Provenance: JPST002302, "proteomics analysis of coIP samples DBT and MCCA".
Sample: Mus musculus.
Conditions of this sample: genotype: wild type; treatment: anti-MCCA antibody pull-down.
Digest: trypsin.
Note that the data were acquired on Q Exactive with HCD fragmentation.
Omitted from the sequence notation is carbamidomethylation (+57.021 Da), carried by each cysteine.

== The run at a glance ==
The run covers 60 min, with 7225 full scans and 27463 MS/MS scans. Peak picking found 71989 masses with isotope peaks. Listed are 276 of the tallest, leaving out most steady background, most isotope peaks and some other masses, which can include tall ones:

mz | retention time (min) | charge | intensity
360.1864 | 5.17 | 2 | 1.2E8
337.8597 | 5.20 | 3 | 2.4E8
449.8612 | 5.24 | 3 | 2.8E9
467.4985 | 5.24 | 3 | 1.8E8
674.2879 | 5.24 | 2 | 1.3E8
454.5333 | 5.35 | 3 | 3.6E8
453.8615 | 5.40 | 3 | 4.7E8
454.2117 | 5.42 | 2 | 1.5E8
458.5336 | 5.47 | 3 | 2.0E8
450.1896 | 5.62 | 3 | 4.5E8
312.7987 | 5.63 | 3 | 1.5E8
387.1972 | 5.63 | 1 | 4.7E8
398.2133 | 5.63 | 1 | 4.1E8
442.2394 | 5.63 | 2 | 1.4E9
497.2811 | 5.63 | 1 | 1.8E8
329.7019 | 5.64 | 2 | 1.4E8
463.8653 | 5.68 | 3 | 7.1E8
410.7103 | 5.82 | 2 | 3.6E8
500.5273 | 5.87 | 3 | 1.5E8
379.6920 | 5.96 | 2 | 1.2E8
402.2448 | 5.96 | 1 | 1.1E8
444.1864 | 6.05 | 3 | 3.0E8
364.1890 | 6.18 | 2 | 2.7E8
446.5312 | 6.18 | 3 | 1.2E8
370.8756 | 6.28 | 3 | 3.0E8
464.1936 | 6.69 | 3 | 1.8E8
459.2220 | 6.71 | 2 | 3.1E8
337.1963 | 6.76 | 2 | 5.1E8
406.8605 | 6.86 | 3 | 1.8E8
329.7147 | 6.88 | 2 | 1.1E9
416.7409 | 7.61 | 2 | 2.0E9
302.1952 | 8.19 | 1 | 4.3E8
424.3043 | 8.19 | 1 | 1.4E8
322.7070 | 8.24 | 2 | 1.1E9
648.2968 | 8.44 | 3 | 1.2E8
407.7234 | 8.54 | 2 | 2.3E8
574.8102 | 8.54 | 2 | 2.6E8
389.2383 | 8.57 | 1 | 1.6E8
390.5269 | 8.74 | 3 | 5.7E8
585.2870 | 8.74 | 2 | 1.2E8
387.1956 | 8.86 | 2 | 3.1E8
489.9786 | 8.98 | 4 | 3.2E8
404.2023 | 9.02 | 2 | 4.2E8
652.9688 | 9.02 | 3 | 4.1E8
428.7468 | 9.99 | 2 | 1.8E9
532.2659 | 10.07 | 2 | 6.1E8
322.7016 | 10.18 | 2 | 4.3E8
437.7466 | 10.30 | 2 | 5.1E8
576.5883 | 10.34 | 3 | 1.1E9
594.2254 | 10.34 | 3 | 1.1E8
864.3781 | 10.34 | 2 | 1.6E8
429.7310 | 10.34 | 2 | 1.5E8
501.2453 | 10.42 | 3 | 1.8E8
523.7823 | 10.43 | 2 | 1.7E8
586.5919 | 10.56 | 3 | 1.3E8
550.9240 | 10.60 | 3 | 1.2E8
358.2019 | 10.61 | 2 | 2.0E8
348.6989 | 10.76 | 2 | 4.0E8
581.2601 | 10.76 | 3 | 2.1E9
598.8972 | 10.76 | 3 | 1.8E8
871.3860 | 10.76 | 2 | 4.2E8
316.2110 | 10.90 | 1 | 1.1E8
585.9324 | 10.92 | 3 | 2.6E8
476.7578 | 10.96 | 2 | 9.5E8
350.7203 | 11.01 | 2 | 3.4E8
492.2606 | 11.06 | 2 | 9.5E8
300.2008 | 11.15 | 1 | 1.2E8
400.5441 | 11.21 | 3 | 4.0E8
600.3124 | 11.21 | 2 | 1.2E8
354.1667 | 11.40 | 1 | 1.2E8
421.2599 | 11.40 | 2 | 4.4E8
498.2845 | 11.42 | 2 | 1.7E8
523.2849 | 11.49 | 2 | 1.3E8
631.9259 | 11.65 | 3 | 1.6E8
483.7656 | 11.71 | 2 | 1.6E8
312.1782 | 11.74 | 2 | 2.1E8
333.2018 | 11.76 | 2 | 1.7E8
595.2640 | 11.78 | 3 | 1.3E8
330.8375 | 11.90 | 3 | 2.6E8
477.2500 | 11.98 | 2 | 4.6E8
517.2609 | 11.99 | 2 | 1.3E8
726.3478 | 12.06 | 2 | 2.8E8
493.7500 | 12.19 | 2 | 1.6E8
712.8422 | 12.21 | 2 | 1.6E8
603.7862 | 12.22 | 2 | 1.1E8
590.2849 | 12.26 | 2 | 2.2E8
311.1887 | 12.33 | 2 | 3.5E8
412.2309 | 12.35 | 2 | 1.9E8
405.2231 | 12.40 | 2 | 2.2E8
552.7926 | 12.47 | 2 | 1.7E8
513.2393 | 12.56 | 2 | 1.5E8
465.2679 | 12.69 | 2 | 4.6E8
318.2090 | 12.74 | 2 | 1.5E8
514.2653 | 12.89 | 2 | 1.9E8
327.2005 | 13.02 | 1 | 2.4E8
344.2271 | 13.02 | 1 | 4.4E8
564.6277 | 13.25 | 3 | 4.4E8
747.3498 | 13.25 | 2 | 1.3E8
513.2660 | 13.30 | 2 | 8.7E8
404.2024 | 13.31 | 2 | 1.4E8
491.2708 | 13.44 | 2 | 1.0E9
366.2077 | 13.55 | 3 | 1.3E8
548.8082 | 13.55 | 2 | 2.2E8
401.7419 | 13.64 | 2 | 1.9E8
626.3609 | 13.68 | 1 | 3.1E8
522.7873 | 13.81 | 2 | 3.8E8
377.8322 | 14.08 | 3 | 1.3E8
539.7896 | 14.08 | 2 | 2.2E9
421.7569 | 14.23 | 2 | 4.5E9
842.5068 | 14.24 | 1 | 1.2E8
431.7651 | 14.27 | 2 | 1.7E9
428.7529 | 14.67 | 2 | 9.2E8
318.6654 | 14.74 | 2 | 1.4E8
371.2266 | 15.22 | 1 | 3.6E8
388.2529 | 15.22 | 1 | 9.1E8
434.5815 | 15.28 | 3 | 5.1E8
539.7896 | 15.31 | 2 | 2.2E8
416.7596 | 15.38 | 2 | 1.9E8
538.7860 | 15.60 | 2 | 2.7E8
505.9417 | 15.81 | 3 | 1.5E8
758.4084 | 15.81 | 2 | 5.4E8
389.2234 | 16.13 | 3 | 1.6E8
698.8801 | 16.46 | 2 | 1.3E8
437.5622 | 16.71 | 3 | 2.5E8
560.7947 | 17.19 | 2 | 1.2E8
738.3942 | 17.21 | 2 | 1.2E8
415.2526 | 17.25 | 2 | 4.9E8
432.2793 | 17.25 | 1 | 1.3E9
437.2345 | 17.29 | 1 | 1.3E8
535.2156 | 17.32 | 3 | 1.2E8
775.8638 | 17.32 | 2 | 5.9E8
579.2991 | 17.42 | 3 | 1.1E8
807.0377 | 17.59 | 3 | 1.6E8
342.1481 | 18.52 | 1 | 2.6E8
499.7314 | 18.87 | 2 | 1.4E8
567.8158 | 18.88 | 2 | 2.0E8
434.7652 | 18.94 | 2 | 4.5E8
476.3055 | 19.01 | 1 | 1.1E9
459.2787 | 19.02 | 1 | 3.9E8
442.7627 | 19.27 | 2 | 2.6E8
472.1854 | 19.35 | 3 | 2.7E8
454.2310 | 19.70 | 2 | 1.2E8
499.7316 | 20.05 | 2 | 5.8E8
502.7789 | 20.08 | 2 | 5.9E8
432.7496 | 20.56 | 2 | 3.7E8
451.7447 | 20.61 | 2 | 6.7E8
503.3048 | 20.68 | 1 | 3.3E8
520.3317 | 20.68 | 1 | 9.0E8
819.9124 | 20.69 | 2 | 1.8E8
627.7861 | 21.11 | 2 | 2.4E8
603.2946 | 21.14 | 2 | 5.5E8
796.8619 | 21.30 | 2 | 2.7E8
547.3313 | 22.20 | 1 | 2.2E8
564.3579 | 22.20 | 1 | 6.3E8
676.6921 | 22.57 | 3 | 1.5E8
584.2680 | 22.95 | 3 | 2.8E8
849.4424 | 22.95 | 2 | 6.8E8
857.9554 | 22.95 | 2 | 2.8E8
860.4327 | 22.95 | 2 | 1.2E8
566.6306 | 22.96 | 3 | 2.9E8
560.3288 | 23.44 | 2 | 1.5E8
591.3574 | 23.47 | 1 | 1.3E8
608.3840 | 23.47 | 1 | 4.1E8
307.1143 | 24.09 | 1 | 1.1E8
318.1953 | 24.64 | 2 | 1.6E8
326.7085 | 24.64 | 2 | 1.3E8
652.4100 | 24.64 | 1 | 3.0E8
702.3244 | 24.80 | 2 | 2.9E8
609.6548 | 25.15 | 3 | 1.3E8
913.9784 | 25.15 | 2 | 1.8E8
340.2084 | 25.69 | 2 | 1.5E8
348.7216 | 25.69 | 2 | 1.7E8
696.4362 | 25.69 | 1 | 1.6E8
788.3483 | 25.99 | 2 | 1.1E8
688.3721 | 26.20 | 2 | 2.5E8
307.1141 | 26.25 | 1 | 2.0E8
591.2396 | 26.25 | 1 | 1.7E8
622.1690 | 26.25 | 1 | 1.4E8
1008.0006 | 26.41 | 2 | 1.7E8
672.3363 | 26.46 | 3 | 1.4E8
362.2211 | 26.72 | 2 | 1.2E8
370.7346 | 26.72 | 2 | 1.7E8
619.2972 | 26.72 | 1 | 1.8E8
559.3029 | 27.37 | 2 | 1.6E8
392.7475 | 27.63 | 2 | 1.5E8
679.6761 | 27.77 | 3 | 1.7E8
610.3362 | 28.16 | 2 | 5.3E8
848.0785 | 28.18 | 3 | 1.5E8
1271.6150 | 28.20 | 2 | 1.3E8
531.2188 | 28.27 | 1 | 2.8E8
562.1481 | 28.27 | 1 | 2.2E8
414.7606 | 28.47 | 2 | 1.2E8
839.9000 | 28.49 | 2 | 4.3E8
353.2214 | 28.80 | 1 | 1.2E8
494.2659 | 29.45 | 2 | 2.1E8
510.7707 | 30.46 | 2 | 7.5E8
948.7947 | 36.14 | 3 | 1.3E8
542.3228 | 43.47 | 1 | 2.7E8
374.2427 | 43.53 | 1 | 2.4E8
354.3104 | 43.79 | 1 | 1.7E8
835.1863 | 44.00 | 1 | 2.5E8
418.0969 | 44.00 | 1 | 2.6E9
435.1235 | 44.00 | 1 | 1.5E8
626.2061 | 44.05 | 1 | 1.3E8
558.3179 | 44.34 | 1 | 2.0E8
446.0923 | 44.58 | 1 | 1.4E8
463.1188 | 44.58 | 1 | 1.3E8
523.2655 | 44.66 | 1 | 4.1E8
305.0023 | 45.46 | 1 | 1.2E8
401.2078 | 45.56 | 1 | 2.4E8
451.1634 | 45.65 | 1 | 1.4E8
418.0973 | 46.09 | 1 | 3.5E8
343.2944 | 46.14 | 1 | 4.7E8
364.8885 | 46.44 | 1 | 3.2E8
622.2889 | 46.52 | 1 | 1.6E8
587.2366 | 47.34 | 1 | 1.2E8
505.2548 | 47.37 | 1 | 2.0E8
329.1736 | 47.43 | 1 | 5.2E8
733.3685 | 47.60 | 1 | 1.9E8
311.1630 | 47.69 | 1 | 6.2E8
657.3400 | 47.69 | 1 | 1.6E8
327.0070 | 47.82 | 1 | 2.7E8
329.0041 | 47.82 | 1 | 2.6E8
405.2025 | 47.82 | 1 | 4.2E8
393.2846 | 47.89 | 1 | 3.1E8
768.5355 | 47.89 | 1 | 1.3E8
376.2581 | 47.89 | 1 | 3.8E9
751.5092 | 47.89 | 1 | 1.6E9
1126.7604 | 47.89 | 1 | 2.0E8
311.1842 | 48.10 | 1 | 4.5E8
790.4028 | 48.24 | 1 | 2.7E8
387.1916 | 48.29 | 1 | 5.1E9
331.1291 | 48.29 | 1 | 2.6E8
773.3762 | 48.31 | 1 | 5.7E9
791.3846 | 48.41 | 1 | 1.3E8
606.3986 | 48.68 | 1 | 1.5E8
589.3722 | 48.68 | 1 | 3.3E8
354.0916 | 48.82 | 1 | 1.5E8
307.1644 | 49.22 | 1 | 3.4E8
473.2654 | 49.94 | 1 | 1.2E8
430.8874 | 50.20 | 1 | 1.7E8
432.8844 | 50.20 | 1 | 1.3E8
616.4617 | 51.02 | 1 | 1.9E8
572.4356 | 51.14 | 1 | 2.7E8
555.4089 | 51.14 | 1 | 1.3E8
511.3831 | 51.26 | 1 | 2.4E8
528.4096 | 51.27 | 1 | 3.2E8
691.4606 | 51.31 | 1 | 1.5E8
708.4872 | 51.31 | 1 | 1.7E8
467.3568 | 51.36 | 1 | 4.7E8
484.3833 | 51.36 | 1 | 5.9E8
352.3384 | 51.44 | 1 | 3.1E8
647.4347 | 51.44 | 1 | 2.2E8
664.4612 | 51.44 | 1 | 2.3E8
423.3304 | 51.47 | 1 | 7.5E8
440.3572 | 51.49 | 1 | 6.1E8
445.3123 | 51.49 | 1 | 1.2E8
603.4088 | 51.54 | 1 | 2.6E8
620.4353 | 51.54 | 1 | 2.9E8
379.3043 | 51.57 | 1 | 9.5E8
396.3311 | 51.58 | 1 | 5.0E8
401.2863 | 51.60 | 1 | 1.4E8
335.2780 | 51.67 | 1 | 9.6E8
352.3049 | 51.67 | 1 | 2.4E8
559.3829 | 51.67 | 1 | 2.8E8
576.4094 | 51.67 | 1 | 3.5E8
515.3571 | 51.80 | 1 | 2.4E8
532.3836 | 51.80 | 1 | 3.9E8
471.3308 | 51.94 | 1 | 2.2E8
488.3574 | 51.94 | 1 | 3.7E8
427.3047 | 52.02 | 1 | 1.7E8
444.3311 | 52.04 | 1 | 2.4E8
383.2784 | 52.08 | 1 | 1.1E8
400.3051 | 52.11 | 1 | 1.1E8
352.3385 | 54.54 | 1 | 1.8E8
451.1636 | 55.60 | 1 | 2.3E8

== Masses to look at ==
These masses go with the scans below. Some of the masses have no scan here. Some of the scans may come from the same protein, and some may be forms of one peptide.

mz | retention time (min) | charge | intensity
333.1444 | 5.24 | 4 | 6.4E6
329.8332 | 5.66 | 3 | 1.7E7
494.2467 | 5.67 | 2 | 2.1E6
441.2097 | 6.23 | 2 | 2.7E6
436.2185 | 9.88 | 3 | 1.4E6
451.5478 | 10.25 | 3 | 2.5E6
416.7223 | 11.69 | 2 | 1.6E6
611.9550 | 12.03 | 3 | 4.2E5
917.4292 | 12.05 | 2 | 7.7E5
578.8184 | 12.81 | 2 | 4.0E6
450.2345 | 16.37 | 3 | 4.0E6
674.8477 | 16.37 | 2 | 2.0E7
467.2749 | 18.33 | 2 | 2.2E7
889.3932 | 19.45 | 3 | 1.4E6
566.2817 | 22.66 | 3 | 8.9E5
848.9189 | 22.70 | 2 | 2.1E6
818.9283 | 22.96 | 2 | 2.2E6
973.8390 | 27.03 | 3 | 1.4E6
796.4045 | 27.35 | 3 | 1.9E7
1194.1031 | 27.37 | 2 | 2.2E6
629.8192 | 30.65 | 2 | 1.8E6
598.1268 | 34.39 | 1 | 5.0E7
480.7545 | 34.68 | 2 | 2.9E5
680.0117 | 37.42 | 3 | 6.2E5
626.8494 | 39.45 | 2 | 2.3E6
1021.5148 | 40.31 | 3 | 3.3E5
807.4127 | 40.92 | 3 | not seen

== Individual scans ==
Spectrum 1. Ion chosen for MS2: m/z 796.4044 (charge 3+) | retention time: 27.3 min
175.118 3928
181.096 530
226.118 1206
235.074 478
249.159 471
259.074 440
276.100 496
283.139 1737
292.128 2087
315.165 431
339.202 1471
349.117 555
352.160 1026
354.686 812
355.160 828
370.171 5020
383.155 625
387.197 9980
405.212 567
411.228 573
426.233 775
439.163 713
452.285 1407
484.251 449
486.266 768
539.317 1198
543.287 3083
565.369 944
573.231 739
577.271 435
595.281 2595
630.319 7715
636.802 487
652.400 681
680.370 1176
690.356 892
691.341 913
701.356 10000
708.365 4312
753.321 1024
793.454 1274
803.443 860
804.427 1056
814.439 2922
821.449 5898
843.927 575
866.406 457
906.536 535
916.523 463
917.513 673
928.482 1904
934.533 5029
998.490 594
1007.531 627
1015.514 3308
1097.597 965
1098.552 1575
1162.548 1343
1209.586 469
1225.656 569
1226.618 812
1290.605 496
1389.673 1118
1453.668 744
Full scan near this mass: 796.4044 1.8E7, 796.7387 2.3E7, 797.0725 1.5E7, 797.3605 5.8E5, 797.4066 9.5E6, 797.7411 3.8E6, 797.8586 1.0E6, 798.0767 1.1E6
First choice: PGQSPQLLIYQM(ox)SNLASGVPDR
Assignment confidence: 50%
Not ruled out: PGQSPQLLLYQM(ox)SNLASGVPDR (confidence 50%)
Protein: Ig kappa chain V-II region 17S29.1 (P03976)
Ion assignments (first sequence): y1 (175.118); internal PQ (226.118); internal M(ox)S (235.074); internal QM(ox) (276.100); b3 (283.139); internal YQ (292.128); internal SNL (315.165); internal PQL (339.202); internal M(ox)SN (349.117); b4-H2O (352.160); b4 (370.171); y3 (387.197); internal IYQ (405.212); internal SPQL (426.233); internal YQM(ox) (439.163); internal PQLL (452.285); y4 (486.266); y5 (543.287); internal PQLLI (565.369); b6-H2O (577.271); b6 (595.281); y6 (630.319); y12-H2O 2+ (636.802); a7 (680.370); b7-H2O (690.356); b7-NH3 (691.341); y7 (701.356); b7 (708.365); a8 (793.454); b8-H2O (803.443); b8-NH3 (804.427); y8 (814.439); b8 (821.449); a9 (906.536); b9-H2O (916.523); b9-NH3 (917.513); y9 (928.482); b9 (934.533); y10-NH3 (998.490); y10 (1015.514); b10 (1097.597); y11-CH4SO (1098.552); y11 (1162.548); b11 (1225.656); y12 (1290.605); y13-CH4SO (1389.673); y13 (1453.668)

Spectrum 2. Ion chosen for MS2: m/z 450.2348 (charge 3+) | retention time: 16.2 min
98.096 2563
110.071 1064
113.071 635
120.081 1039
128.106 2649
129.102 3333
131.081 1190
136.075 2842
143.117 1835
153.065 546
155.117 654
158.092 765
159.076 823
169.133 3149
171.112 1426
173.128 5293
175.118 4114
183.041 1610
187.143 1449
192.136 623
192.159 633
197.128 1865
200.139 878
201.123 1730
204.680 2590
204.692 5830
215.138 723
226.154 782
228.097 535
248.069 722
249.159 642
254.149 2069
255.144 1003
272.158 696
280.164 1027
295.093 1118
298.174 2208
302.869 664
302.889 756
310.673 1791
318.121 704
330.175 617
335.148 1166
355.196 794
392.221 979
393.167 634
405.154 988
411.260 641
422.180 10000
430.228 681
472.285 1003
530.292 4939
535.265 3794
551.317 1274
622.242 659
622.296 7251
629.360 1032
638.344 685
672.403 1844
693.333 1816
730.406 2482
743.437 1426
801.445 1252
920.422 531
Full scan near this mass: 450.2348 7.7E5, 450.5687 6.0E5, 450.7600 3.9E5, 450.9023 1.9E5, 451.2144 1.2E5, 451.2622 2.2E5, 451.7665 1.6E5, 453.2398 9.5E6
First choice: PVTLGTSASISCR
Assignment confidence: 99%
Protein: Ig kappa chain V-II region 17S29.1 (P03976)
Ion assignments: y1-NH3 (158.092); a2 (169.133); y1 (175.118); b2 (197.128); internal TLG-H2O (254.149); internal TLG (272.158); b3-H2O (280.164); b3 (298.174); y2-NH3 (318.121); y2 (335.148); y3-NH3 (405.154); b4 (411.260); y3 (422.180); y4 (535.265); b6-H2O (551.317); y5 (622.296); b7-H2O (638.344); y6 (693.333); y9-H2O (920.422)

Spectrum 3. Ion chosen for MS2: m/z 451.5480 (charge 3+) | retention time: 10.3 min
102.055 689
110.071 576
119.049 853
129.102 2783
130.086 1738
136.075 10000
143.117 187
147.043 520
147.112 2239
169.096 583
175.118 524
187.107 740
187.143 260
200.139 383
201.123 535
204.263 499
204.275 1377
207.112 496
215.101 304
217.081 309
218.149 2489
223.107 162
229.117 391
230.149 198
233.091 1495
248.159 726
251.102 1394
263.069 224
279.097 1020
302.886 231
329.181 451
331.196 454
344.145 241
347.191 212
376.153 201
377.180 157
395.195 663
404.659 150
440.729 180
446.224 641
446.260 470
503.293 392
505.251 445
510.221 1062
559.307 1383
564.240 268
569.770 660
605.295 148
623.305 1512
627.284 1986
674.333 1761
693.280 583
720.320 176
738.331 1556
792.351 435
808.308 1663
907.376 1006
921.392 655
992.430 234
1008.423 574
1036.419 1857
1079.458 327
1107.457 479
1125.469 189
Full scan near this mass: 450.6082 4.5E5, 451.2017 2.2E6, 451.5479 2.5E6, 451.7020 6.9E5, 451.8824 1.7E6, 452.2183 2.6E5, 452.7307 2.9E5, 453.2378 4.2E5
First choice: VDEERYDVEAK
Assignment confidence: 99%
Protein: Troponin I, cardiac muscle (Tnni3, P48787)
Ion assignments: imm. E (102.055); y1-H2O (129.102); y1-NH3 (130.086); imm. Y (136.075); y1 (147.112); a2 (187.107); y2-H2O (200.139); y2-NH3 (201.123); b2 (215.101); y2 (218.149); internal VE (229.117); internal YD-CO (251.102); internal YD (279.097); y3-H2O (329.181); b3 (344.145); y3 (347.191); y7 2+ (440.729); y4 (446.260); y8 2+ (505.251); internal ERYD (564.240); y9 2+ (569.770); y10 2+ (627.284); b6 (792.351); b7 (907.376)

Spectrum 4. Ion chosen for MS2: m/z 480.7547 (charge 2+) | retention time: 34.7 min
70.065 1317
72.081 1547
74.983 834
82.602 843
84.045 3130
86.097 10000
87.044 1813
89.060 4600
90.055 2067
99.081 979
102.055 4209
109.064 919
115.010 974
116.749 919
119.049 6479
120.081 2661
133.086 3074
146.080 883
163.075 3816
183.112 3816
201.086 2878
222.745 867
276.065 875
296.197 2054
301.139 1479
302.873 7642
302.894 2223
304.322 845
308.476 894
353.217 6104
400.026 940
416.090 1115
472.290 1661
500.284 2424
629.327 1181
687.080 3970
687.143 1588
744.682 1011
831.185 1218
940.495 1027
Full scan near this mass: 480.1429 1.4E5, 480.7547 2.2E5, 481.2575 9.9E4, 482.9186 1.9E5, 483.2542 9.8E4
First choice: (+26)-VGLGFELEA
Assignment confidence: 90%
Protein: Non-selective voltage-gated ion channel VDAC3 (Vdac3, Q60931)
Ion assignments: imm. V (72.081); imm. E-H2O (84.045); imm. L/I (86.097); y1 (90.055); imm. E (102.055); imm. F (120.081); b2 (183.112); y2-H2O (201.086); b3 (296.197); b4 (353.217); a5 (472.290); b5 (500.284); b6 (629.327)

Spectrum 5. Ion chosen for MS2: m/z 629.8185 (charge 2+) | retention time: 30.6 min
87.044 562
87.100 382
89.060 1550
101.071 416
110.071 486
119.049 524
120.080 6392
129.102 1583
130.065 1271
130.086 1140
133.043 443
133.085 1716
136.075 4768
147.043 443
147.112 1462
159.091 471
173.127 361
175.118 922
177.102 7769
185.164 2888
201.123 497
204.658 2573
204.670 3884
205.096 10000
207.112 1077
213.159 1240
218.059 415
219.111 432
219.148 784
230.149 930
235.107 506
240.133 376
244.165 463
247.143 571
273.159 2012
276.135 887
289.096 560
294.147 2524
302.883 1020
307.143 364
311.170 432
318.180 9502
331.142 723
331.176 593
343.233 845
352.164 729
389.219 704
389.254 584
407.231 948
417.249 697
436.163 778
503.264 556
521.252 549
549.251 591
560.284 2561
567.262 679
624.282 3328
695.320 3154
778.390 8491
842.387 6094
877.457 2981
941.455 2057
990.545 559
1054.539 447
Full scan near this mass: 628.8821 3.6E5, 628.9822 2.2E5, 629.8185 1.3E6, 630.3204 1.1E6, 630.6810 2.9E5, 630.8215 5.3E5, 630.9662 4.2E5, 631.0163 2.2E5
First choice: GFLVFAGCLM(ox)K
Assignment confidence: 99%
Protein: D-beta-hydroxybutyrate dehydrogenase, mitochondrial (Bdh1, Q80XN0)
Ion assignments: imm. F (120.080); y1-H2O (129.102); y1-NH3 (130.086); imm. C(cam) (133.043); y1 (147.112); a2 (177.102); internal LV-CO (185.164); b2 (205.096); internal LV (213.159); internal GC (218.059); internal FA (219.111); internal VF-CO (219.148); y2-CH4SO (230.149); internal VF (247.143); y2-H2O (276.135); internal AGC (289.096); y2 (294.147); b3 (318.180); internal GCL (331.142); y3-CH4SO (343.233); y3-H2O (389.219); a4 (389.254); y3 (407.231); b4 (417.249); internal FAGC (436.163); y4-CH4SO (503.264); y4-H2O (549.251); y5-CH4SO (560.284); y4 (567.262); y5 (624.282); y6 (695.320); y7-CH4SO (778.390); y7 (842.387); y8-CH4SO (877.457); y8 (941.455); y9-CH4SO (990.545); y9 (1054.539)

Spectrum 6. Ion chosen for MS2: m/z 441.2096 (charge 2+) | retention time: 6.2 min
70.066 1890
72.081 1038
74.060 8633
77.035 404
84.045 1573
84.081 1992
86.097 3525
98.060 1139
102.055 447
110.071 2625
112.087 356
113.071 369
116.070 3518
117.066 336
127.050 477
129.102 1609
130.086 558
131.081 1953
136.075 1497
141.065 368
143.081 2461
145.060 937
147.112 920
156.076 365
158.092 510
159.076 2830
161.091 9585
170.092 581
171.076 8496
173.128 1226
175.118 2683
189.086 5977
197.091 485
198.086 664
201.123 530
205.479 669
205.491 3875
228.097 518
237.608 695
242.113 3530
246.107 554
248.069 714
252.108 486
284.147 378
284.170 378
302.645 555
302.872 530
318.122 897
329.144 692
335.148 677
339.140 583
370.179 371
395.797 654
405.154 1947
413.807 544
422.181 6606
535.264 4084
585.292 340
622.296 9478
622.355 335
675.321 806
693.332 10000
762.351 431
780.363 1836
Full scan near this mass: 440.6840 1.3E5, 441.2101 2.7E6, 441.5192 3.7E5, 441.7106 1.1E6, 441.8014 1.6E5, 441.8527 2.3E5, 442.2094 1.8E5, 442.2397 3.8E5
Against scan 2, this peptide measures about 467.28 Da lighter. Shared peaks include scan 2's y1, y2, y3, y4, y5 and y6.
First choice: TSASISCR
Assignment confidence: 99%
Protein: Ig kappa chain V-II region 17S29.1 (P03976)
Ion assignments: a1 (74.060); imm. L/I (86.097); imm. R-NH3 (112.087); internal SA-CO (131.081); internal SA-H2O (141.065); y1-NH3 (158.092); internal SA (159.076); a2 (161.091); b2-H2O (171.076); internal SI-CO (173.128); y1 (175.118); b2 (189.086); internal SI (201.123); internal SAS-H2O (228.097); b3-H2O (242.113); internal SAS (246.107); internal SC (248.069); y5-H2O 2+ (302.645); y2-NH3 (318.122); b4-H2O (329.144); y2 (335.148); y3-NH3 (405.154); y3 (422.181); y4 (535.264); y5 (622.296); y6-H2O (675.321); y6 (693.332); y7-H2O (762.351); y7 (780.363)

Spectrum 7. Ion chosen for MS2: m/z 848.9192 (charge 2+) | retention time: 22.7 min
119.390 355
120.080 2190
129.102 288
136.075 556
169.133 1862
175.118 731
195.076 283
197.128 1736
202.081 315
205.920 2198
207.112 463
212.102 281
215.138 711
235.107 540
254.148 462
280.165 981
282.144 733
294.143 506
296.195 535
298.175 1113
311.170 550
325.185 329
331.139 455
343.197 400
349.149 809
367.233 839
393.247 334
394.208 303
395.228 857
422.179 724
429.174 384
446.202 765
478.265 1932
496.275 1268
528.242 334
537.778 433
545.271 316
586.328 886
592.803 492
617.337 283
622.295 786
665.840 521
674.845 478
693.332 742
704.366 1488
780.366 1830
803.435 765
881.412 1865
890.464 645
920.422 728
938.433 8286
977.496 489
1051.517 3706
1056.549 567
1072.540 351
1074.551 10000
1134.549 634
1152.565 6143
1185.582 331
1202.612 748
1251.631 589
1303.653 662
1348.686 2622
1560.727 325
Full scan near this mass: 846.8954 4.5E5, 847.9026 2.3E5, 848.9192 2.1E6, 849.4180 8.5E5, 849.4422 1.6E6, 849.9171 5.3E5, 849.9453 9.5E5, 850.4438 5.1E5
Against scan 2, this peptide measures about 348.14 Da heavier. Shared peaks include scan 2's y1, y3, y5 and y6. Moved by the same mass: scan 2's b2 to 545.271 (b5 here).
First choice: FSNPVTLGTSASISCR
Assignment confidence: 99%
Protein: Ig kappa chain V-II region 17S29.1 (P03976)
Ion assignments: imm. F (120.080); internal PV-CO (169.133); y1 (175.118); internal PV (197.128); internal SN (202.081); a2 (207.112); internal NP (212.102); internal TL (215.138); b2 (235.107); internal PVT-H2O (280.165); internal PVT (298.175); internal NPV (311.170); b3-H2O (331.139); b3 (349.149); y3 (422.179); b4-NH3 (429.174); b4 (446.202); b5-NH3 (528.242); b5 (545.271); y5 (622.295); y13-H2O 2+ (665.840); y13 2+ (674.845); y6 (693.332); y7 (780.366); y8 (881.412); y9-H2O (920.422); y9 (938.433); y10 (1051.517); y11-H2O (1134.549); y11 (1152.565); y12 (1251.631); y13 (1348.686)

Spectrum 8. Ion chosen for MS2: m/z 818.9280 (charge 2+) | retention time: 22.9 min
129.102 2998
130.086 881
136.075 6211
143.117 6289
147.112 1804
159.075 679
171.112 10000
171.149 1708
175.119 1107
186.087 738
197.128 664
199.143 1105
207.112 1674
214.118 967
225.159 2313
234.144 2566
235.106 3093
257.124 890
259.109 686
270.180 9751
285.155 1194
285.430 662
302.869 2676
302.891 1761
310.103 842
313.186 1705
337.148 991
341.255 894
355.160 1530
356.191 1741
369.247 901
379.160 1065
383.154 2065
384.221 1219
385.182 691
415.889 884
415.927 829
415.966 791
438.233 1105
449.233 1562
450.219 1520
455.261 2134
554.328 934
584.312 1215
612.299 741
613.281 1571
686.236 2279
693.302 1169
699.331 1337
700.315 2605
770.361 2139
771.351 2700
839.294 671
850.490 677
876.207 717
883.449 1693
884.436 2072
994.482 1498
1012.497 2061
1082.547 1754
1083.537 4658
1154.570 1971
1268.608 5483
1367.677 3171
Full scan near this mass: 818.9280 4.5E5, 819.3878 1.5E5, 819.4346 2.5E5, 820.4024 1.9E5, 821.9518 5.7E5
First choice: AVVVNAAQLASYSQ(deam)SK
Assignment confidence: 55%
Not ruled out: AVVVNAAQ(deam)LASYSQSK (confidence 40%)
Protein: Mitochondrial 2-oxoglutarate/malate carrier protein (Slc25a11, Q9CR62)
Ion assignments (first sequence): y1-H2O (129.102); y1-NH3 (130.086); imm. Y (136.075); a2 (143.117); y1 (147.112); internal AS (159.075); b2 (171.112); internal VV-CO (171.149); internal NA (186.087); internal VV (199.143); internal VN (214.118); y2 (234.144); internal NAA (257.124); b3 (270.180); internal VNA (285.155); internal VVN (313.186); a4 (341.255); internal VNAA (356.191); b4 (369.247); internal VVNA (384.221); internal NAAQ (385.182); y4 (450.219); b6 (554.328); y5 (613.281); y6 (700.315); y7 (771.351); y8 (884.436); y9-H2O (994.482); y9 (1012.497); y10 (1083.537); y11 (1154.570); y12 (1268.608); y13 (1367.677)

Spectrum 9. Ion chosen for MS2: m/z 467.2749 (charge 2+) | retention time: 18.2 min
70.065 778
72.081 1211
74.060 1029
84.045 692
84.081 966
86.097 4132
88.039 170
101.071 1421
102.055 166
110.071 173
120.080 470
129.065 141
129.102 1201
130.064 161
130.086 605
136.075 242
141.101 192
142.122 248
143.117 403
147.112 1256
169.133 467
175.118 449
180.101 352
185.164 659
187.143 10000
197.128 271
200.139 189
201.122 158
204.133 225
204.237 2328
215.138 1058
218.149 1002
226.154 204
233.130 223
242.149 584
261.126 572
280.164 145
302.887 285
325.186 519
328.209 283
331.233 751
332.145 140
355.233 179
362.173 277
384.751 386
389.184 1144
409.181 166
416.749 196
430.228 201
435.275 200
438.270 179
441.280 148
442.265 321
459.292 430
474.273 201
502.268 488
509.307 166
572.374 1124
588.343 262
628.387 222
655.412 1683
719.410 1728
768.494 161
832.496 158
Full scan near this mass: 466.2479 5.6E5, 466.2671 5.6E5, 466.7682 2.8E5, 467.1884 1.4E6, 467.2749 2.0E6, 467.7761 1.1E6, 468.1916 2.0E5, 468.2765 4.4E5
First choice: TLM(ox)LQIAK
Assignment confidence: 99%
Protein: Troponin I, cardiac muscle (Tnni3, P48787)
Ion assignments: a1 (74.060); imm. Q-NH3 (84.045); imm. K-NH3 (84.081); imm. L/I (86.097); imm. Q (101.071); y1-H2O (129.102); y1-NH3 (130.086); y1 (147.112); a2 (187.143); b2-H2O (197.128); y2-H2O (200.139); y2-NH3 (201.122); b2 (215.138); y2 (218.149); internal LM(ox)-CO (233.130); internal LQ (242.149); internal LM(ox) (261.126); y3 (331.233); internal LQI (355.233); b3 (362.173); y7-CH4SO 2+ (384.751); internal M(ox)LQ (389.184); y7 2+ (416.749); precursor-CH4SO 2+ (435.275); y4-H2O (441.280); y4-NH3 (442.265); y4 (459.292); internal LM(ox)LQ (502.268); y5 (572.374); y6-CH4SO (655.412); y6 (719.410); y7-CH4SO (768.494); y7 (832.496)

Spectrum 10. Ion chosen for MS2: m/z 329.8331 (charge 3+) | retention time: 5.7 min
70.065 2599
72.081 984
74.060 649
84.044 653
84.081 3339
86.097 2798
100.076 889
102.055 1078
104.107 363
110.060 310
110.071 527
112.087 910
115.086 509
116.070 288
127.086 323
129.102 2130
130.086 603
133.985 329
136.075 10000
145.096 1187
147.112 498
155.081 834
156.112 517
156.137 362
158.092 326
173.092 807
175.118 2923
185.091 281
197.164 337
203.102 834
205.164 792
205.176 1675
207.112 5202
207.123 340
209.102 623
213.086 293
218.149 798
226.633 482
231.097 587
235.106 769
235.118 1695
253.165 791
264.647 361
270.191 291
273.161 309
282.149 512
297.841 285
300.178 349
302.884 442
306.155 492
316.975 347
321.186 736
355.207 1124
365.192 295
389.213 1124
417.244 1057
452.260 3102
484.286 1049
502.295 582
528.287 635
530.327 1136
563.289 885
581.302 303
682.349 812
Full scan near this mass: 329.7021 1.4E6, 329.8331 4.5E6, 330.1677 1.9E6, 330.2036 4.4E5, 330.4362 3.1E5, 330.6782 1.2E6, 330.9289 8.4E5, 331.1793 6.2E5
First choice: AYATEPHAK
Assignment confidence: 99%
Protein: Troponin I, cardiac muscle (Tnni3, P48787)
Ion assignments: imm. P (70.065); y1 2+ (74.060); imm. E-H2O (84.044); imm. K-NH3 (84.081); imm. E (102.055); imm. H (110.071); y1-H2O (129.102); y1-NH3 (130.086); imm. Y (136.075); internal AT-CO (145.096); y1 (147.112); internal AT-H2O (155.081); internal AT (173.092); internal TE-CO (203.102); a2 (207.112); internal PH-CO (207.123); internal HA (209.102); internal TE-H2O (213.086); y2 (218.149); y4 2+ (226.633); internal TE (231.097); b2 (235.106); internal PH (235.118); y5-H2O 2+ (282.149); y8 3+ (306.155); y3 (355.207); y4 (452.260); y5-H2O (563.289); y5 (581.302); y6 (682.349)

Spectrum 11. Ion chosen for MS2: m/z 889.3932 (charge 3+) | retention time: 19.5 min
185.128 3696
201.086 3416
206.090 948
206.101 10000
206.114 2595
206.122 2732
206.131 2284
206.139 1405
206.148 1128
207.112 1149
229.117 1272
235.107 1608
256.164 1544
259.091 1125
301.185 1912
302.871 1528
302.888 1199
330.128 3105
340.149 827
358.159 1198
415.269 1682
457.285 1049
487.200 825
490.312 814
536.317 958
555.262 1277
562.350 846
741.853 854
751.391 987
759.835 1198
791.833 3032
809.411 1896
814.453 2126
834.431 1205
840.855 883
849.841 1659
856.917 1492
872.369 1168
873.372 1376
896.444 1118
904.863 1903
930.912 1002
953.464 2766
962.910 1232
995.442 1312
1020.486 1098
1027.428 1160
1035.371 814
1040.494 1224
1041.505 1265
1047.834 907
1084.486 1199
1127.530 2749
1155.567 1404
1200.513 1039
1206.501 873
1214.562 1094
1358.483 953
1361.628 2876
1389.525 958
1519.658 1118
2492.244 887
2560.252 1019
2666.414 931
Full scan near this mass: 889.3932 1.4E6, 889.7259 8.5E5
First choice: ALAEEVEVQDGPNDDGEM(diox)FMRPGK
Assignment confidence: 25%
Not ruled out: ALAEEVEVQDGPNDDGEMFM(diox)RPGK (confidence 15%)
Protein: Cytochrome c1, heme protein, mitochondrial (Cyc1, Q9D0M3), if the peptide is right
Ion assignments (first sequence): b2 (185.128); b3 (256.164); y3 (301.185); y4 (457.285); y14 2+ (791.833); y16-NH3 2+ (904.863); y17 2+ (962.910); y18 2+ (1027.428); y9 (1084.486)

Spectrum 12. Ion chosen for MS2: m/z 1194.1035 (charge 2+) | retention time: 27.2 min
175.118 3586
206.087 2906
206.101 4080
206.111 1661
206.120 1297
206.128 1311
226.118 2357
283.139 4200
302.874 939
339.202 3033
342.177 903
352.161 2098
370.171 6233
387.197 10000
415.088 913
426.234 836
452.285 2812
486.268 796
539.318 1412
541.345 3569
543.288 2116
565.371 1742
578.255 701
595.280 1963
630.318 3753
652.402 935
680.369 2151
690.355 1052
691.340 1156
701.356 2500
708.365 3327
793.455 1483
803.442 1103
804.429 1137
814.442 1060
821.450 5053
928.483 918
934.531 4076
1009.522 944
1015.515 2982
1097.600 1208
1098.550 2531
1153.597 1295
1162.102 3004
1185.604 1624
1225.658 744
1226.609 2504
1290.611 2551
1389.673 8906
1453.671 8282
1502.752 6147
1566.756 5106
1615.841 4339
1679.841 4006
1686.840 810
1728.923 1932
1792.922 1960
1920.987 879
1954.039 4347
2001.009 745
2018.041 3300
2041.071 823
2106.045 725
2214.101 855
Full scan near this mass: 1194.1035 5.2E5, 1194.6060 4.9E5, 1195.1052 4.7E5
First choice: PGQSPQLLIYQM(ox)SNLASGVPDR
Assignment confidence: 50%
Not ruled out: PGQSPQLLLYQM(ox)SNLASGVPDR (confidence 50%)
Protein: Ig kappa chain V-II region 17S29.1 (P03976)
Ion assignments (first sequence): y1 (175.118); internal PQ (226.118); b3 (283.139); internal PQL (339.202); a4 (342.177); b4-H2O (352.161); b4 (370.171); y3 (387.197); internal SPQL (426.234); internal PQLL (452.285); y4 (486.268); y5 (543.288); internal PQLLI (565.371); b6-NH3 (578.255); b6 (595.280); y6 (630.318); a7 (680.369); b7-H2O (690.355); b7-NH3 (691.340); y7 (701.356); b7 (708.365); a8 (793.455); b8-H2O (803.442); b8-NH3 (804.429); y8 (814.442); b8 (821.450); y9 (928.483); b9 (934.531); y18 2+ (1009.522); y10 (1015.515); b10 (1097.600); y11-CH4SO (1098.550); precursor-CH4SO 2+ (1162.102); b11 (1225.658); y12-CH4SO (1226.609); y12 (1290.611); y13-CH4SO (1389.673); y13 (1453.671); y14-CH4SO (1502.752); y14 (1566.756); y15-CH4SO (1615.841); y15 (1679.841); b15 (1686.840); y16-CH4SO (1728.923); y16 (1792.922); y17 (1920.987); y18-CH4SO (1954.039); b19 (2001.009); y18 (2018.041); y19-CH4SO (2041.071)

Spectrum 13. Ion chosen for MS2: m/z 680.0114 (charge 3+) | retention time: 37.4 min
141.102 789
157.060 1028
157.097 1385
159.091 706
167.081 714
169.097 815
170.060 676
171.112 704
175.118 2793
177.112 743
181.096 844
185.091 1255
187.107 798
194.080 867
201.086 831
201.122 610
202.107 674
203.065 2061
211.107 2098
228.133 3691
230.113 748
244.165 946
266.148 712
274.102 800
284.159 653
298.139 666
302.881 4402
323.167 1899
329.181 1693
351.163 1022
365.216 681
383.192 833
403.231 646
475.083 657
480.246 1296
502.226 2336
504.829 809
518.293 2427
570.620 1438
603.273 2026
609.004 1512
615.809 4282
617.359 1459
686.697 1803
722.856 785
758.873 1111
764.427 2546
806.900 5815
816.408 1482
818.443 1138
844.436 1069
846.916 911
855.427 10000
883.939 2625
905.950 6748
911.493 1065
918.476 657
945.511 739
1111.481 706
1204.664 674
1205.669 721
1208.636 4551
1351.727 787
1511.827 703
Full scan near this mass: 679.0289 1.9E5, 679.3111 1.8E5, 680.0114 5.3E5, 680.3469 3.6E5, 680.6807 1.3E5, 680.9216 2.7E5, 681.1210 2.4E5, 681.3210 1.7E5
First choice: VQTPPAVDPAEFFVLTER with a sodium ion in place of a proton (+21.982 Da); the site is not settled
Assignment confidence: 90%
Protein: Small ribosomal subunit protein mS26 (Mrps26, Q80ZS3)
Ion assignments: internal PA-CO (141.102); internal PA (169.097); internal AV (171.112); y1 (175.118); internal AE (201.086); b2-NH3 (211.107); b2 (228.133); internal QT (230.113); internal PPA (266.148); internal PAE (298.139); b3 (329.181); internal PPAV (365.216); internal PPAVD(na) (502.226); y4 (518.293); y15 3+ (570.620); y5 (617.359); y12 2+ (722.856); y6 (764.427); y14 2+ (806.900); y15-NH3 2+ (846.916); y15 2+ (855.427); y16 2+ (905.950); y7 (911.493); y10 (1208.636)

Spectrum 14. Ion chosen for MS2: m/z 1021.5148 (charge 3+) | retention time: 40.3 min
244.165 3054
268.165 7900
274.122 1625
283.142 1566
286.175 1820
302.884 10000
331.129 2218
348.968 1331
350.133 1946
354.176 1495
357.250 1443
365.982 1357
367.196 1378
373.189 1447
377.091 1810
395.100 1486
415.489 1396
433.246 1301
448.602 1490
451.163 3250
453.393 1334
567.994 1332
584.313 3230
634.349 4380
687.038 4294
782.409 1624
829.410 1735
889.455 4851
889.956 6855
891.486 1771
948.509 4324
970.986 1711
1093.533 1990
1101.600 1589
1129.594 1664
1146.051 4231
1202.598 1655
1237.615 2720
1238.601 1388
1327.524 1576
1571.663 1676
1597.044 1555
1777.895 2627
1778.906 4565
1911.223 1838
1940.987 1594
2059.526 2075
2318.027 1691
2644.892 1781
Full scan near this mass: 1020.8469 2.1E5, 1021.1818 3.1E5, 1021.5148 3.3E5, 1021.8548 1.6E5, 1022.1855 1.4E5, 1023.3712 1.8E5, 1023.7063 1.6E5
First choice: unassigned

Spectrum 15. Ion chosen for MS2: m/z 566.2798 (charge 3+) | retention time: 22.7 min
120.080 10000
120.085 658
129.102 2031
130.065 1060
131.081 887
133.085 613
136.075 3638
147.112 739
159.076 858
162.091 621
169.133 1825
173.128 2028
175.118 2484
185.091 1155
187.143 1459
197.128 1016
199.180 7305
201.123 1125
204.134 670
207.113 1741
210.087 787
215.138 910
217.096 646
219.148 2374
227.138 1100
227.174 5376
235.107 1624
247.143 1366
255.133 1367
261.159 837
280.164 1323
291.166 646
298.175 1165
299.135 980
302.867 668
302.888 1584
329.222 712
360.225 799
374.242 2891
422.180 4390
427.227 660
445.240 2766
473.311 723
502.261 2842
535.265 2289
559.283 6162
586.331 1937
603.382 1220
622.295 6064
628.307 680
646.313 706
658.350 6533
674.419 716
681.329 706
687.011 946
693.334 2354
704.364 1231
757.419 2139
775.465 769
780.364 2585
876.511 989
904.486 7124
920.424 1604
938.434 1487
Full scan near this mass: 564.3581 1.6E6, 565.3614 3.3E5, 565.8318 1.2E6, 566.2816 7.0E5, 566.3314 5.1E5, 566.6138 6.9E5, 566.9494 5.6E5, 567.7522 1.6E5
Same neutral mass as scan 7, in a different charge state and at about the same time. The peaks in common include that scan's b2, y1, y3, y5, y6, y7 and y9.
First choice: FSNPVTLGTSASISCR
Assignment confidence: 99%
Protein: Ig kappa chain V-II region 17S29.1 (P03976)
Ion assignments: imm. F (120.080); y1 (175.118); a2 (207.113); b2-H2O (217.096); b2 (235.107); internal PVT-H2O (280.164); internal PVT (298.175); internal SNP (299.135); y3 (422.180); y4 (535.265); y5 (622.295); b6-H2O (628.307); b6 (646.313); y6 (693.334); y7 (780.364); y9-H2O (920.424); y9 (938.434)

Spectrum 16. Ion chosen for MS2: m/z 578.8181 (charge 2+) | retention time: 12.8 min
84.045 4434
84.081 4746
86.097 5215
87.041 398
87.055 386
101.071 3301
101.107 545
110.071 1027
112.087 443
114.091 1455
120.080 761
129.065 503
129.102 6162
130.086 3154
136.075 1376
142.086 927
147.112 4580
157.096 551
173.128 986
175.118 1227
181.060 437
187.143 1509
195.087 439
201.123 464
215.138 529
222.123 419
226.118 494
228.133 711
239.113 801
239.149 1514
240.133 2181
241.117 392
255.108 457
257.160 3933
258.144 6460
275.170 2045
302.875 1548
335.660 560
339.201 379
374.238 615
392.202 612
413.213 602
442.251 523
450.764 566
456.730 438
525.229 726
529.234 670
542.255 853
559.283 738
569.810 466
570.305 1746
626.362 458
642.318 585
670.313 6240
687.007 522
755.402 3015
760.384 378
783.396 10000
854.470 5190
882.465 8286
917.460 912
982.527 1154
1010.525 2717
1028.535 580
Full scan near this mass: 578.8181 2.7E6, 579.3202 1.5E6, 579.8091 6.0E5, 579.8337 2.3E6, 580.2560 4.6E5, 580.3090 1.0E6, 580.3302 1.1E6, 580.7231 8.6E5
First choice: (ac)-VDREQLVQK
Assignment confidence: 99%
Protein: 14-3-3 protein gamma (Ywhag, P61982)
Ion assignments: imm. E-H2O (84.045); imm. K-NH3 (84.081); imm. L/I (86.097); imm. Q (101.071); imm. K (101.107); imm. R-NH3 (112.087); a1 (114.091); y1-H2O (129.102); y1-NH3 (130.086); b1 (142.086); y1 (147.112); internal VQ (228.133); y2-H2O (257.160); y2-NH3 (258.144); y2 (275.170); b5 2+ (335.660); y3 (374.238); b6 2+ (392.202); b3 (413.213); y7-NH3 2+ (442.251); y7 2+ (450.764); b4-NH3 (525.229); internal DREQ (529.234); b4 (542.255); precursor-H2O 2+ (569.810); precursor-NH3 2+ (570.305); a5 (642.318); b5 (670.313); a6 (755.402); b6 (783.396); a7 (854.470); b7 (882.465); a8 (982.527); b8 (1010.525)

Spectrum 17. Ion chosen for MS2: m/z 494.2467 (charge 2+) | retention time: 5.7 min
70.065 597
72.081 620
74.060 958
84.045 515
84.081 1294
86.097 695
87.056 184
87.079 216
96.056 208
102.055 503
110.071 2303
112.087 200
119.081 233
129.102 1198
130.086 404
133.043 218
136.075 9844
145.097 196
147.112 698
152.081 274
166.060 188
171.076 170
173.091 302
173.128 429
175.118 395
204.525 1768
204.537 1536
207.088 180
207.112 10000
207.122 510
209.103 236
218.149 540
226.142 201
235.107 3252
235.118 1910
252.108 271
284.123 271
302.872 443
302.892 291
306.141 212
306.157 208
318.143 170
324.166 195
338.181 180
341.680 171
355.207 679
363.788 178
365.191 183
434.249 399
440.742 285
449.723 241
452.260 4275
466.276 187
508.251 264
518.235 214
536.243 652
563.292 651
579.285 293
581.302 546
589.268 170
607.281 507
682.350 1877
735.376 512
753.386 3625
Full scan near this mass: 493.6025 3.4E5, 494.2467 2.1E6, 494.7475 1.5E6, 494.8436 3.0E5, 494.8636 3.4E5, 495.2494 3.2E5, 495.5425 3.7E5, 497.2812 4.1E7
Same neutral mass as scan 10, at another charge and at about the same time. The peaks in common include that scan's b2, y1, y2, y3, y4, y5 and y6.
First choice: AYATEPHAK
Assignment confidence: 99%
Protein: Troponin I, cardiac muscle (Tnni3, P48787)
Ion assignments: imm. P (70.065); imm. T (74.060); imm. E-H2O (84.045); imm. K-NH3 (84.081); imm. E (102.055); imm. H (110.071); y1-H2O (129.102); y1-NH3 (130.086); imm. Y (136.075); internal AT-CO (145.097); y1 (147.112); internal AT (173.091); a2 (207.112); internal PH-CO (207.122); internal HA (209.103); y2 (218.149); b2 (235.107); internal PH (235.118); b3 (306.141); internal PHA (306.157); y3-NH3 (338.181); y6 2+ (341.680); y3 (355.207); y4-H2O (434.249); y8-H2O 2+ (449.723); y4 (452.260); y5-H2O (563.292); y5 (581.302); y6 (682.350); y7-H2O (735.376); y7 (753.386)

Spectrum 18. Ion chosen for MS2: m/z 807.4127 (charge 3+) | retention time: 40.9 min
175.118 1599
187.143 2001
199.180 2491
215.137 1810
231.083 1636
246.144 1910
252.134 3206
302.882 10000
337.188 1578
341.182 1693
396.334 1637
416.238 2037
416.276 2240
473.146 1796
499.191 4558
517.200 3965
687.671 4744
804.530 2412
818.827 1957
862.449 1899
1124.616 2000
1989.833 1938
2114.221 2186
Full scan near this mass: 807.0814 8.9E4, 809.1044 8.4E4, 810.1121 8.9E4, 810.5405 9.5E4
First choice: unassigned

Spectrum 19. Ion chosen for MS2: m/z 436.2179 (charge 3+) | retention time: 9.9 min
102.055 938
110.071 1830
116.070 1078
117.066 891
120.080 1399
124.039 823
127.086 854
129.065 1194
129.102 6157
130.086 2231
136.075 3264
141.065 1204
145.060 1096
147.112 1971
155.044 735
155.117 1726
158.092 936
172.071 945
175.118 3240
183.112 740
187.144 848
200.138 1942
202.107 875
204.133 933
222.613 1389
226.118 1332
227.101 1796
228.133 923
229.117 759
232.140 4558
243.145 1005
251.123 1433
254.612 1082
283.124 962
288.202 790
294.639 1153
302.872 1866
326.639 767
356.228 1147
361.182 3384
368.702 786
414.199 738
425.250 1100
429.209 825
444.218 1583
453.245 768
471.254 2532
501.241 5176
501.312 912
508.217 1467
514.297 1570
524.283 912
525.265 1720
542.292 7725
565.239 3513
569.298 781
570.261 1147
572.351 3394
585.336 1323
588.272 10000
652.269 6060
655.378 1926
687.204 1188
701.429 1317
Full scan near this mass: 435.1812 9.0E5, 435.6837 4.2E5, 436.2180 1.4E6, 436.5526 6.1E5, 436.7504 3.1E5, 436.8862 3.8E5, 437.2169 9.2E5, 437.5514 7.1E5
First choice: KNIDALSGM(ox)EGR
Assignment confidence: 99%
Protein: Troponin I, cardiac muscle (Tnni3, P48787)
Ion assignments: imm. E (102.055); y1-NH3 (158.092); y1 (175.118); y4-CH4SO 2+ (222.613); b2-NH3 (226.118); y2 (232.140); b2 (243.145); y5-CH4SO 2+ (251.123); y4 2+ (254.612); y5 2+ (283.124); y6-CH4SO 2+ (294.639); y6 2+ (326.639); b3 (356.228); y3 (361.182); internal NIDA (414.199); y4-CH4SO (444.218); b4-H2O (453.245); b4 (471.254); y5-CH4SO (501.241); y4 (508.217); a5 (514.297); b5-H2O (524.283); b5-NH3 (525.265); b5 (542.292); y5 (565.239); y6-CH4SO (588.272); y6 (652.269); b6 (655.378)

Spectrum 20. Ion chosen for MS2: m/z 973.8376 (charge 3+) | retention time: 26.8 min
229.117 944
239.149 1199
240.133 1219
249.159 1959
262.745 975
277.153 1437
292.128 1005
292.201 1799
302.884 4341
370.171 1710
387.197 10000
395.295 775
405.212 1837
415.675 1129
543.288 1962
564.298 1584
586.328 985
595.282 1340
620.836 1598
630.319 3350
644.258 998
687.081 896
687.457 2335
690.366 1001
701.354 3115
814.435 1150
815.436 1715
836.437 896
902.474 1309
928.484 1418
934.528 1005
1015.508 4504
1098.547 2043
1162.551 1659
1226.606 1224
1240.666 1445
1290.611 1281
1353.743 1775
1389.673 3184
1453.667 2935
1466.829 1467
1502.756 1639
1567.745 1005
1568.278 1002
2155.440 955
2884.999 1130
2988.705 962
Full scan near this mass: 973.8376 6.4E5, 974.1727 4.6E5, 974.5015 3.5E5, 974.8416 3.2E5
First choice: YLQKPGQSPQLLIYQM(ox)SNLASGVPDR
Assignment confidence: 50%
Not ruled out: YLQKPGQSPQLLLYQM(ox)SNLASGVPDR (confidence 50%)
Protein: Ig kappa chain V-II region 17S29.1 (P03976)
Ion assignments (first sequence): a2 (249.159); b2 (277.153); internal YQ (292.128); y3-NH3 (370.171); y3 (387.197); b3 (405.212); y5 (543.288); b10 2+ (564.298); internal PGQSPQ (595.282); b11 2+ (620.836); y6 (630.319); y7 (701.354); y8 (814.435); b7 (815.436); b8 (902.474); y9 (928.484); y10 (1015.508); y11-CH4SO (1098.547); y11 (1162.551); y12-CH4SO (1226.606); b11 (1240.666); y12 (1290.611); b12 (1353.743); y13-CH4SO (1389.673); y13 (1453.667); b13 (1466.829); y14-CH4SO (1502.756)

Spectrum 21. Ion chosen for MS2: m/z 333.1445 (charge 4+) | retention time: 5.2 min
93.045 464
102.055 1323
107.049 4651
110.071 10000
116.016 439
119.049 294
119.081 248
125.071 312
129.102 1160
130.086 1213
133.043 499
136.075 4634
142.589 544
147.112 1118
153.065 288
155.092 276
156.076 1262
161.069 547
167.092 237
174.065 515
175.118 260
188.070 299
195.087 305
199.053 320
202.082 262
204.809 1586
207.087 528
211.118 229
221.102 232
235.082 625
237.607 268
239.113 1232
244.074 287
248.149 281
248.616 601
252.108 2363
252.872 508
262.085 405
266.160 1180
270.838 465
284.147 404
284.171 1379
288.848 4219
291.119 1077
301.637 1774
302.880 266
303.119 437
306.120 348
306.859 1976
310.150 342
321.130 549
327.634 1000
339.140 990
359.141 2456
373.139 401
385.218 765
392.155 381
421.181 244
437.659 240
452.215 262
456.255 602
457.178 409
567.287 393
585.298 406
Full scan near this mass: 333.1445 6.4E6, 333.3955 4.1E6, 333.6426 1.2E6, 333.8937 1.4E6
First choice: HNS(-h2o)YTCEATHK
Assignment confidence: 60%
Not ruled out: HNSYT(-h2o)CEATHK (confidence 25%)
Protein: Immunoglobulin kappa constant (Igkc, P01837)
Ion assignments (first sequence): imm. E (102.055); imm. H (110.071); y1-H2O (129.102); y1-NH3 (130.086); imm. C(cam) (133.043); imm. Y (136.075); y2 2+ (142.589); y1 (147.112); b3 2+ (161.069); internal TH-CO (211.118); internal TH-H2O (221.102); b2-NH3 (235.082); internal TH (239.113); internal TC-H2O (244.074); b2 (252.108); internal TC (262.085); y2-H2O (266.160); y5-H2O 2+ (284.147); y2 (284.171); b3-H2O (303.119); internal ATH (310.150); b3 (321.130); b6 2+ (373.139); y3 (385.218); b7 2+ (437.659); y4 (456.255); y5-H2O (567.287); y5 (585.298)

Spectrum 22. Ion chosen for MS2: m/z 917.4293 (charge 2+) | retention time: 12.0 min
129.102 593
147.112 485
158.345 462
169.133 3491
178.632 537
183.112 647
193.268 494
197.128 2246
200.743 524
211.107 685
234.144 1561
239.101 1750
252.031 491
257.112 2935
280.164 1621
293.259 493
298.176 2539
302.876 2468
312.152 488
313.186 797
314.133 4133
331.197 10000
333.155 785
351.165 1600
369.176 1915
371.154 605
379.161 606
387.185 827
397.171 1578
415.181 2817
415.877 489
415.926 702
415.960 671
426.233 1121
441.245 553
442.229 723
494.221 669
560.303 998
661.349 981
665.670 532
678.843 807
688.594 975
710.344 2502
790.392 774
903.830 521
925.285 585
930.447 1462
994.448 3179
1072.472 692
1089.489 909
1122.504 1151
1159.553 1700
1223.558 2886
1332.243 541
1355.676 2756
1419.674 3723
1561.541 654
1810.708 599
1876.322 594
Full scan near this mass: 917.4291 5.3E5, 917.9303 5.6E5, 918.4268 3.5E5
First choice: (ac)-VDGTPVTQGM(ox)ETTQPSK
Assignment confidence: 85%
Protein: Anti-human Langerin 2G3 lambda chain (G0YP42)
Ion assignments: y1-H2O (129.102); y1 (147.112); internal PV-CO (169.133); internal PV (197.128); y2 (234.144); b2-H2O (239.101); b2 (257.112); internal TPV-H2O (280.164); internal TPV (298.176); y3-H2O (313.186); b3 (314.133); y3 (331.197); internal DGTP (371.154); a4 (387.185); b4-H2O (397.171); b4 (415.181); internal PVTQ (426.233); y4-H2O (441.245); y4-NH3 (442.229); b5-H2O (494.221); y5 (560.303); y6 (661.349); y13 2+ (710.344); y7 (790.392); y9-CH4SO (930.447); y9 (994.448); y10 (1122.504); y11-CH4SO (1159.553); y11 (1223.558); y13-CH4SO (1355.676); y13 (1419.674)

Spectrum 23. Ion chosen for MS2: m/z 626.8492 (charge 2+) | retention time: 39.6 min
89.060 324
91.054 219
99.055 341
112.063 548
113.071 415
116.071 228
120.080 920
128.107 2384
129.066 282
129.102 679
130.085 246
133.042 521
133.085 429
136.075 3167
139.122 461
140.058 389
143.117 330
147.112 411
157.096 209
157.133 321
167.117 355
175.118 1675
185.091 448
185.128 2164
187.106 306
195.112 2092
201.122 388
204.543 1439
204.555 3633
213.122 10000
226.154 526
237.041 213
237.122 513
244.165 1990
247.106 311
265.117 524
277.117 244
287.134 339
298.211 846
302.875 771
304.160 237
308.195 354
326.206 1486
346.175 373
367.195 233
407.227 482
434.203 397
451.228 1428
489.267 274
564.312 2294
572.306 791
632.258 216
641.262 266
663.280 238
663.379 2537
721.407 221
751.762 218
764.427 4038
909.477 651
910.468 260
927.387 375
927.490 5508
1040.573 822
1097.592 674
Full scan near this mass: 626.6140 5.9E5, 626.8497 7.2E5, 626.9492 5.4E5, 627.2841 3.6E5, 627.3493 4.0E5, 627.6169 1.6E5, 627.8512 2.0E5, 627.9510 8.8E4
First choice: (ac)-LGIYTVLFER
Assignment confidence: 85%
Protein: Mitochondrial 2-oxoglutarate/malate carrier protein (Slc25a11, Q9CR62)
Ion assignments: imm. F (120.080); a1 (128.107); imm. Y (136.075); y1 (175.118); a2 (185.128); b2-H2O (195.112); internal TV (201.122); b2 (213.122); internal YT-CO (237.122); internal YT-H2O (247.106); internal YT (265.117); internal FE (277.117); y2-NH3 (287.134); a3 (298.211); y2 (304.160); b3-H2O (308.195); b3 (326.206); y3-NH3 (434.203); y3 (451.228); b4 (489.267); y4 (564.312); b5-H2O (572.306); y5 (663.379); y6 (764.427); y7-H2O (909.477); y7-NH3 (910.468); y7 (927.490); y8 (1040.573); y9 (1097.592)

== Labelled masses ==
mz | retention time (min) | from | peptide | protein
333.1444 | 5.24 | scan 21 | HNS(-h2o)YTCEATHK (site uncertain) | Igkc
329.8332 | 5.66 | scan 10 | AYATEPHAK | Tnni3
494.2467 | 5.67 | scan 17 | AYATEPHAK | Tnni3
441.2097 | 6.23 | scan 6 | TSASISCR | Ig kappa chain V-II region 17S29.1 (P03976)
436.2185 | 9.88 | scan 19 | KNIDALSGM(ox)EGR | Tnni3
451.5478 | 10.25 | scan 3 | VDEERYDVEAK | Tnni3
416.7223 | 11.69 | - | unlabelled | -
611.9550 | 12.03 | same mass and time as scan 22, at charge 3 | (ac)-VDGTPVTQGM(ox)ETTQPSK | Anti-human Langerin 2G3 lambda chain (G0YP42)
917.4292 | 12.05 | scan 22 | (ac)-VDGTPVTQGM(ox)ETTQPSK | Anti-human Langerin 2G3 lambda chain (G0YP42)
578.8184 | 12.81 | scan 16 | (ac)-VDREQLVQK | Ywhag
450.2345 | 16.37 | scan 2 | PVTLGTSASISCR | Ig kappa chain V-II region 17S29.1 (P03976)
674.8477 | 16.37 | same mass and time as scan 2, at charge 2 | PVTLGTSASISCR | Ig kappa chain V-II region 17S29.1 (P03976)
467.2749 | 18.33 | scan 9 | TLM(ox)LQIAK | Tnni3
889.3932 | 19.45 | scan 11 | ALAEEVEVQDGPNDDGEM(diox)FMRPGK (only a guess) | Cyc1, if the peptide is right
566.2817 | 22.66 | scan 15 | FSNPVTLGTSASISCR | Ig kappa chain V-II region 17S29.1 (P03976)
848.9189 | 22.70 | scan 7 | FSNPVTLGTSASISCR | Ig kappa chain V-II region 17S29.1 (P03976)
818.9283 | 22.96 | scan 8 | AVVVNAAQLASYSQ(deam)SK (site uncertain) | Slc25a11
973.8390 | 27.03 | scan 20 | YLQKPGQSPQLLIYQM(ox)SNLASGVPDR (I or L uncertain) | Ig kappa chain V-II region 17S29.1 (P03976)
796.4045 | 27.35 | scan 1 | PGQSPQLLIYQM(ox)SNLASGVPDR (I or L uncertain) | Ig kappa chain V-II region 17S29.1 (P03976)
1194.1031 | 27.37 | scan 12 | PGQSPQLLIYQM(ox)SNLASGVPDR (I or L uncertain) | Ig kappa chain V-II region 17S29.1 (P03976)
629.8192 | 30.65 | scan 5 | GFLVFAGCLM(ox)K | Bdh1
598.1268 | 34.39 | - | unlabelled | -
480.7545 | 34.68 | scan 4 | (+26)-VGLGFELEA | Vdac3
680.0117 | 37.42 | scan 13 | VQTPPAVDPAEFFVLTER with a sodium ion in place of a proton (+21.982 Da) (unlocalised) | Mrps26
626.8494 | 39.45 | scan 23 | (ac)-LGIYTVLFER | Slc25a11
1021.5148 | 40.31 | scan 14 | unlabelled | -
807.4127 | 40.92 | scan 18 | unlabelled | -

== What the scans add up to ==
- Scans 1, 2, 6, 7, 12, 15 and 20: 5 peptides of Ig kappa chain V-II region 17S29.1 (P03976). These scans cover residues 9-24 and 41-66 of its 113 residues.
- Scans 3, 9, 10, 17 and 19: 4 peptides of Troponin I, cardiac muscle (Tnni3, P48787). These scans cover residues 29-37, 52-59, 108-118 and 194-205 of its 211 residues.
- Scans 8 and 23: 2 peptides of Mitochondrial 2-oxoglutarate/malate carrier protein (Slc25a11, Q9CR62). These scans cover residues 99-108 and 191-206 of its 314 residues.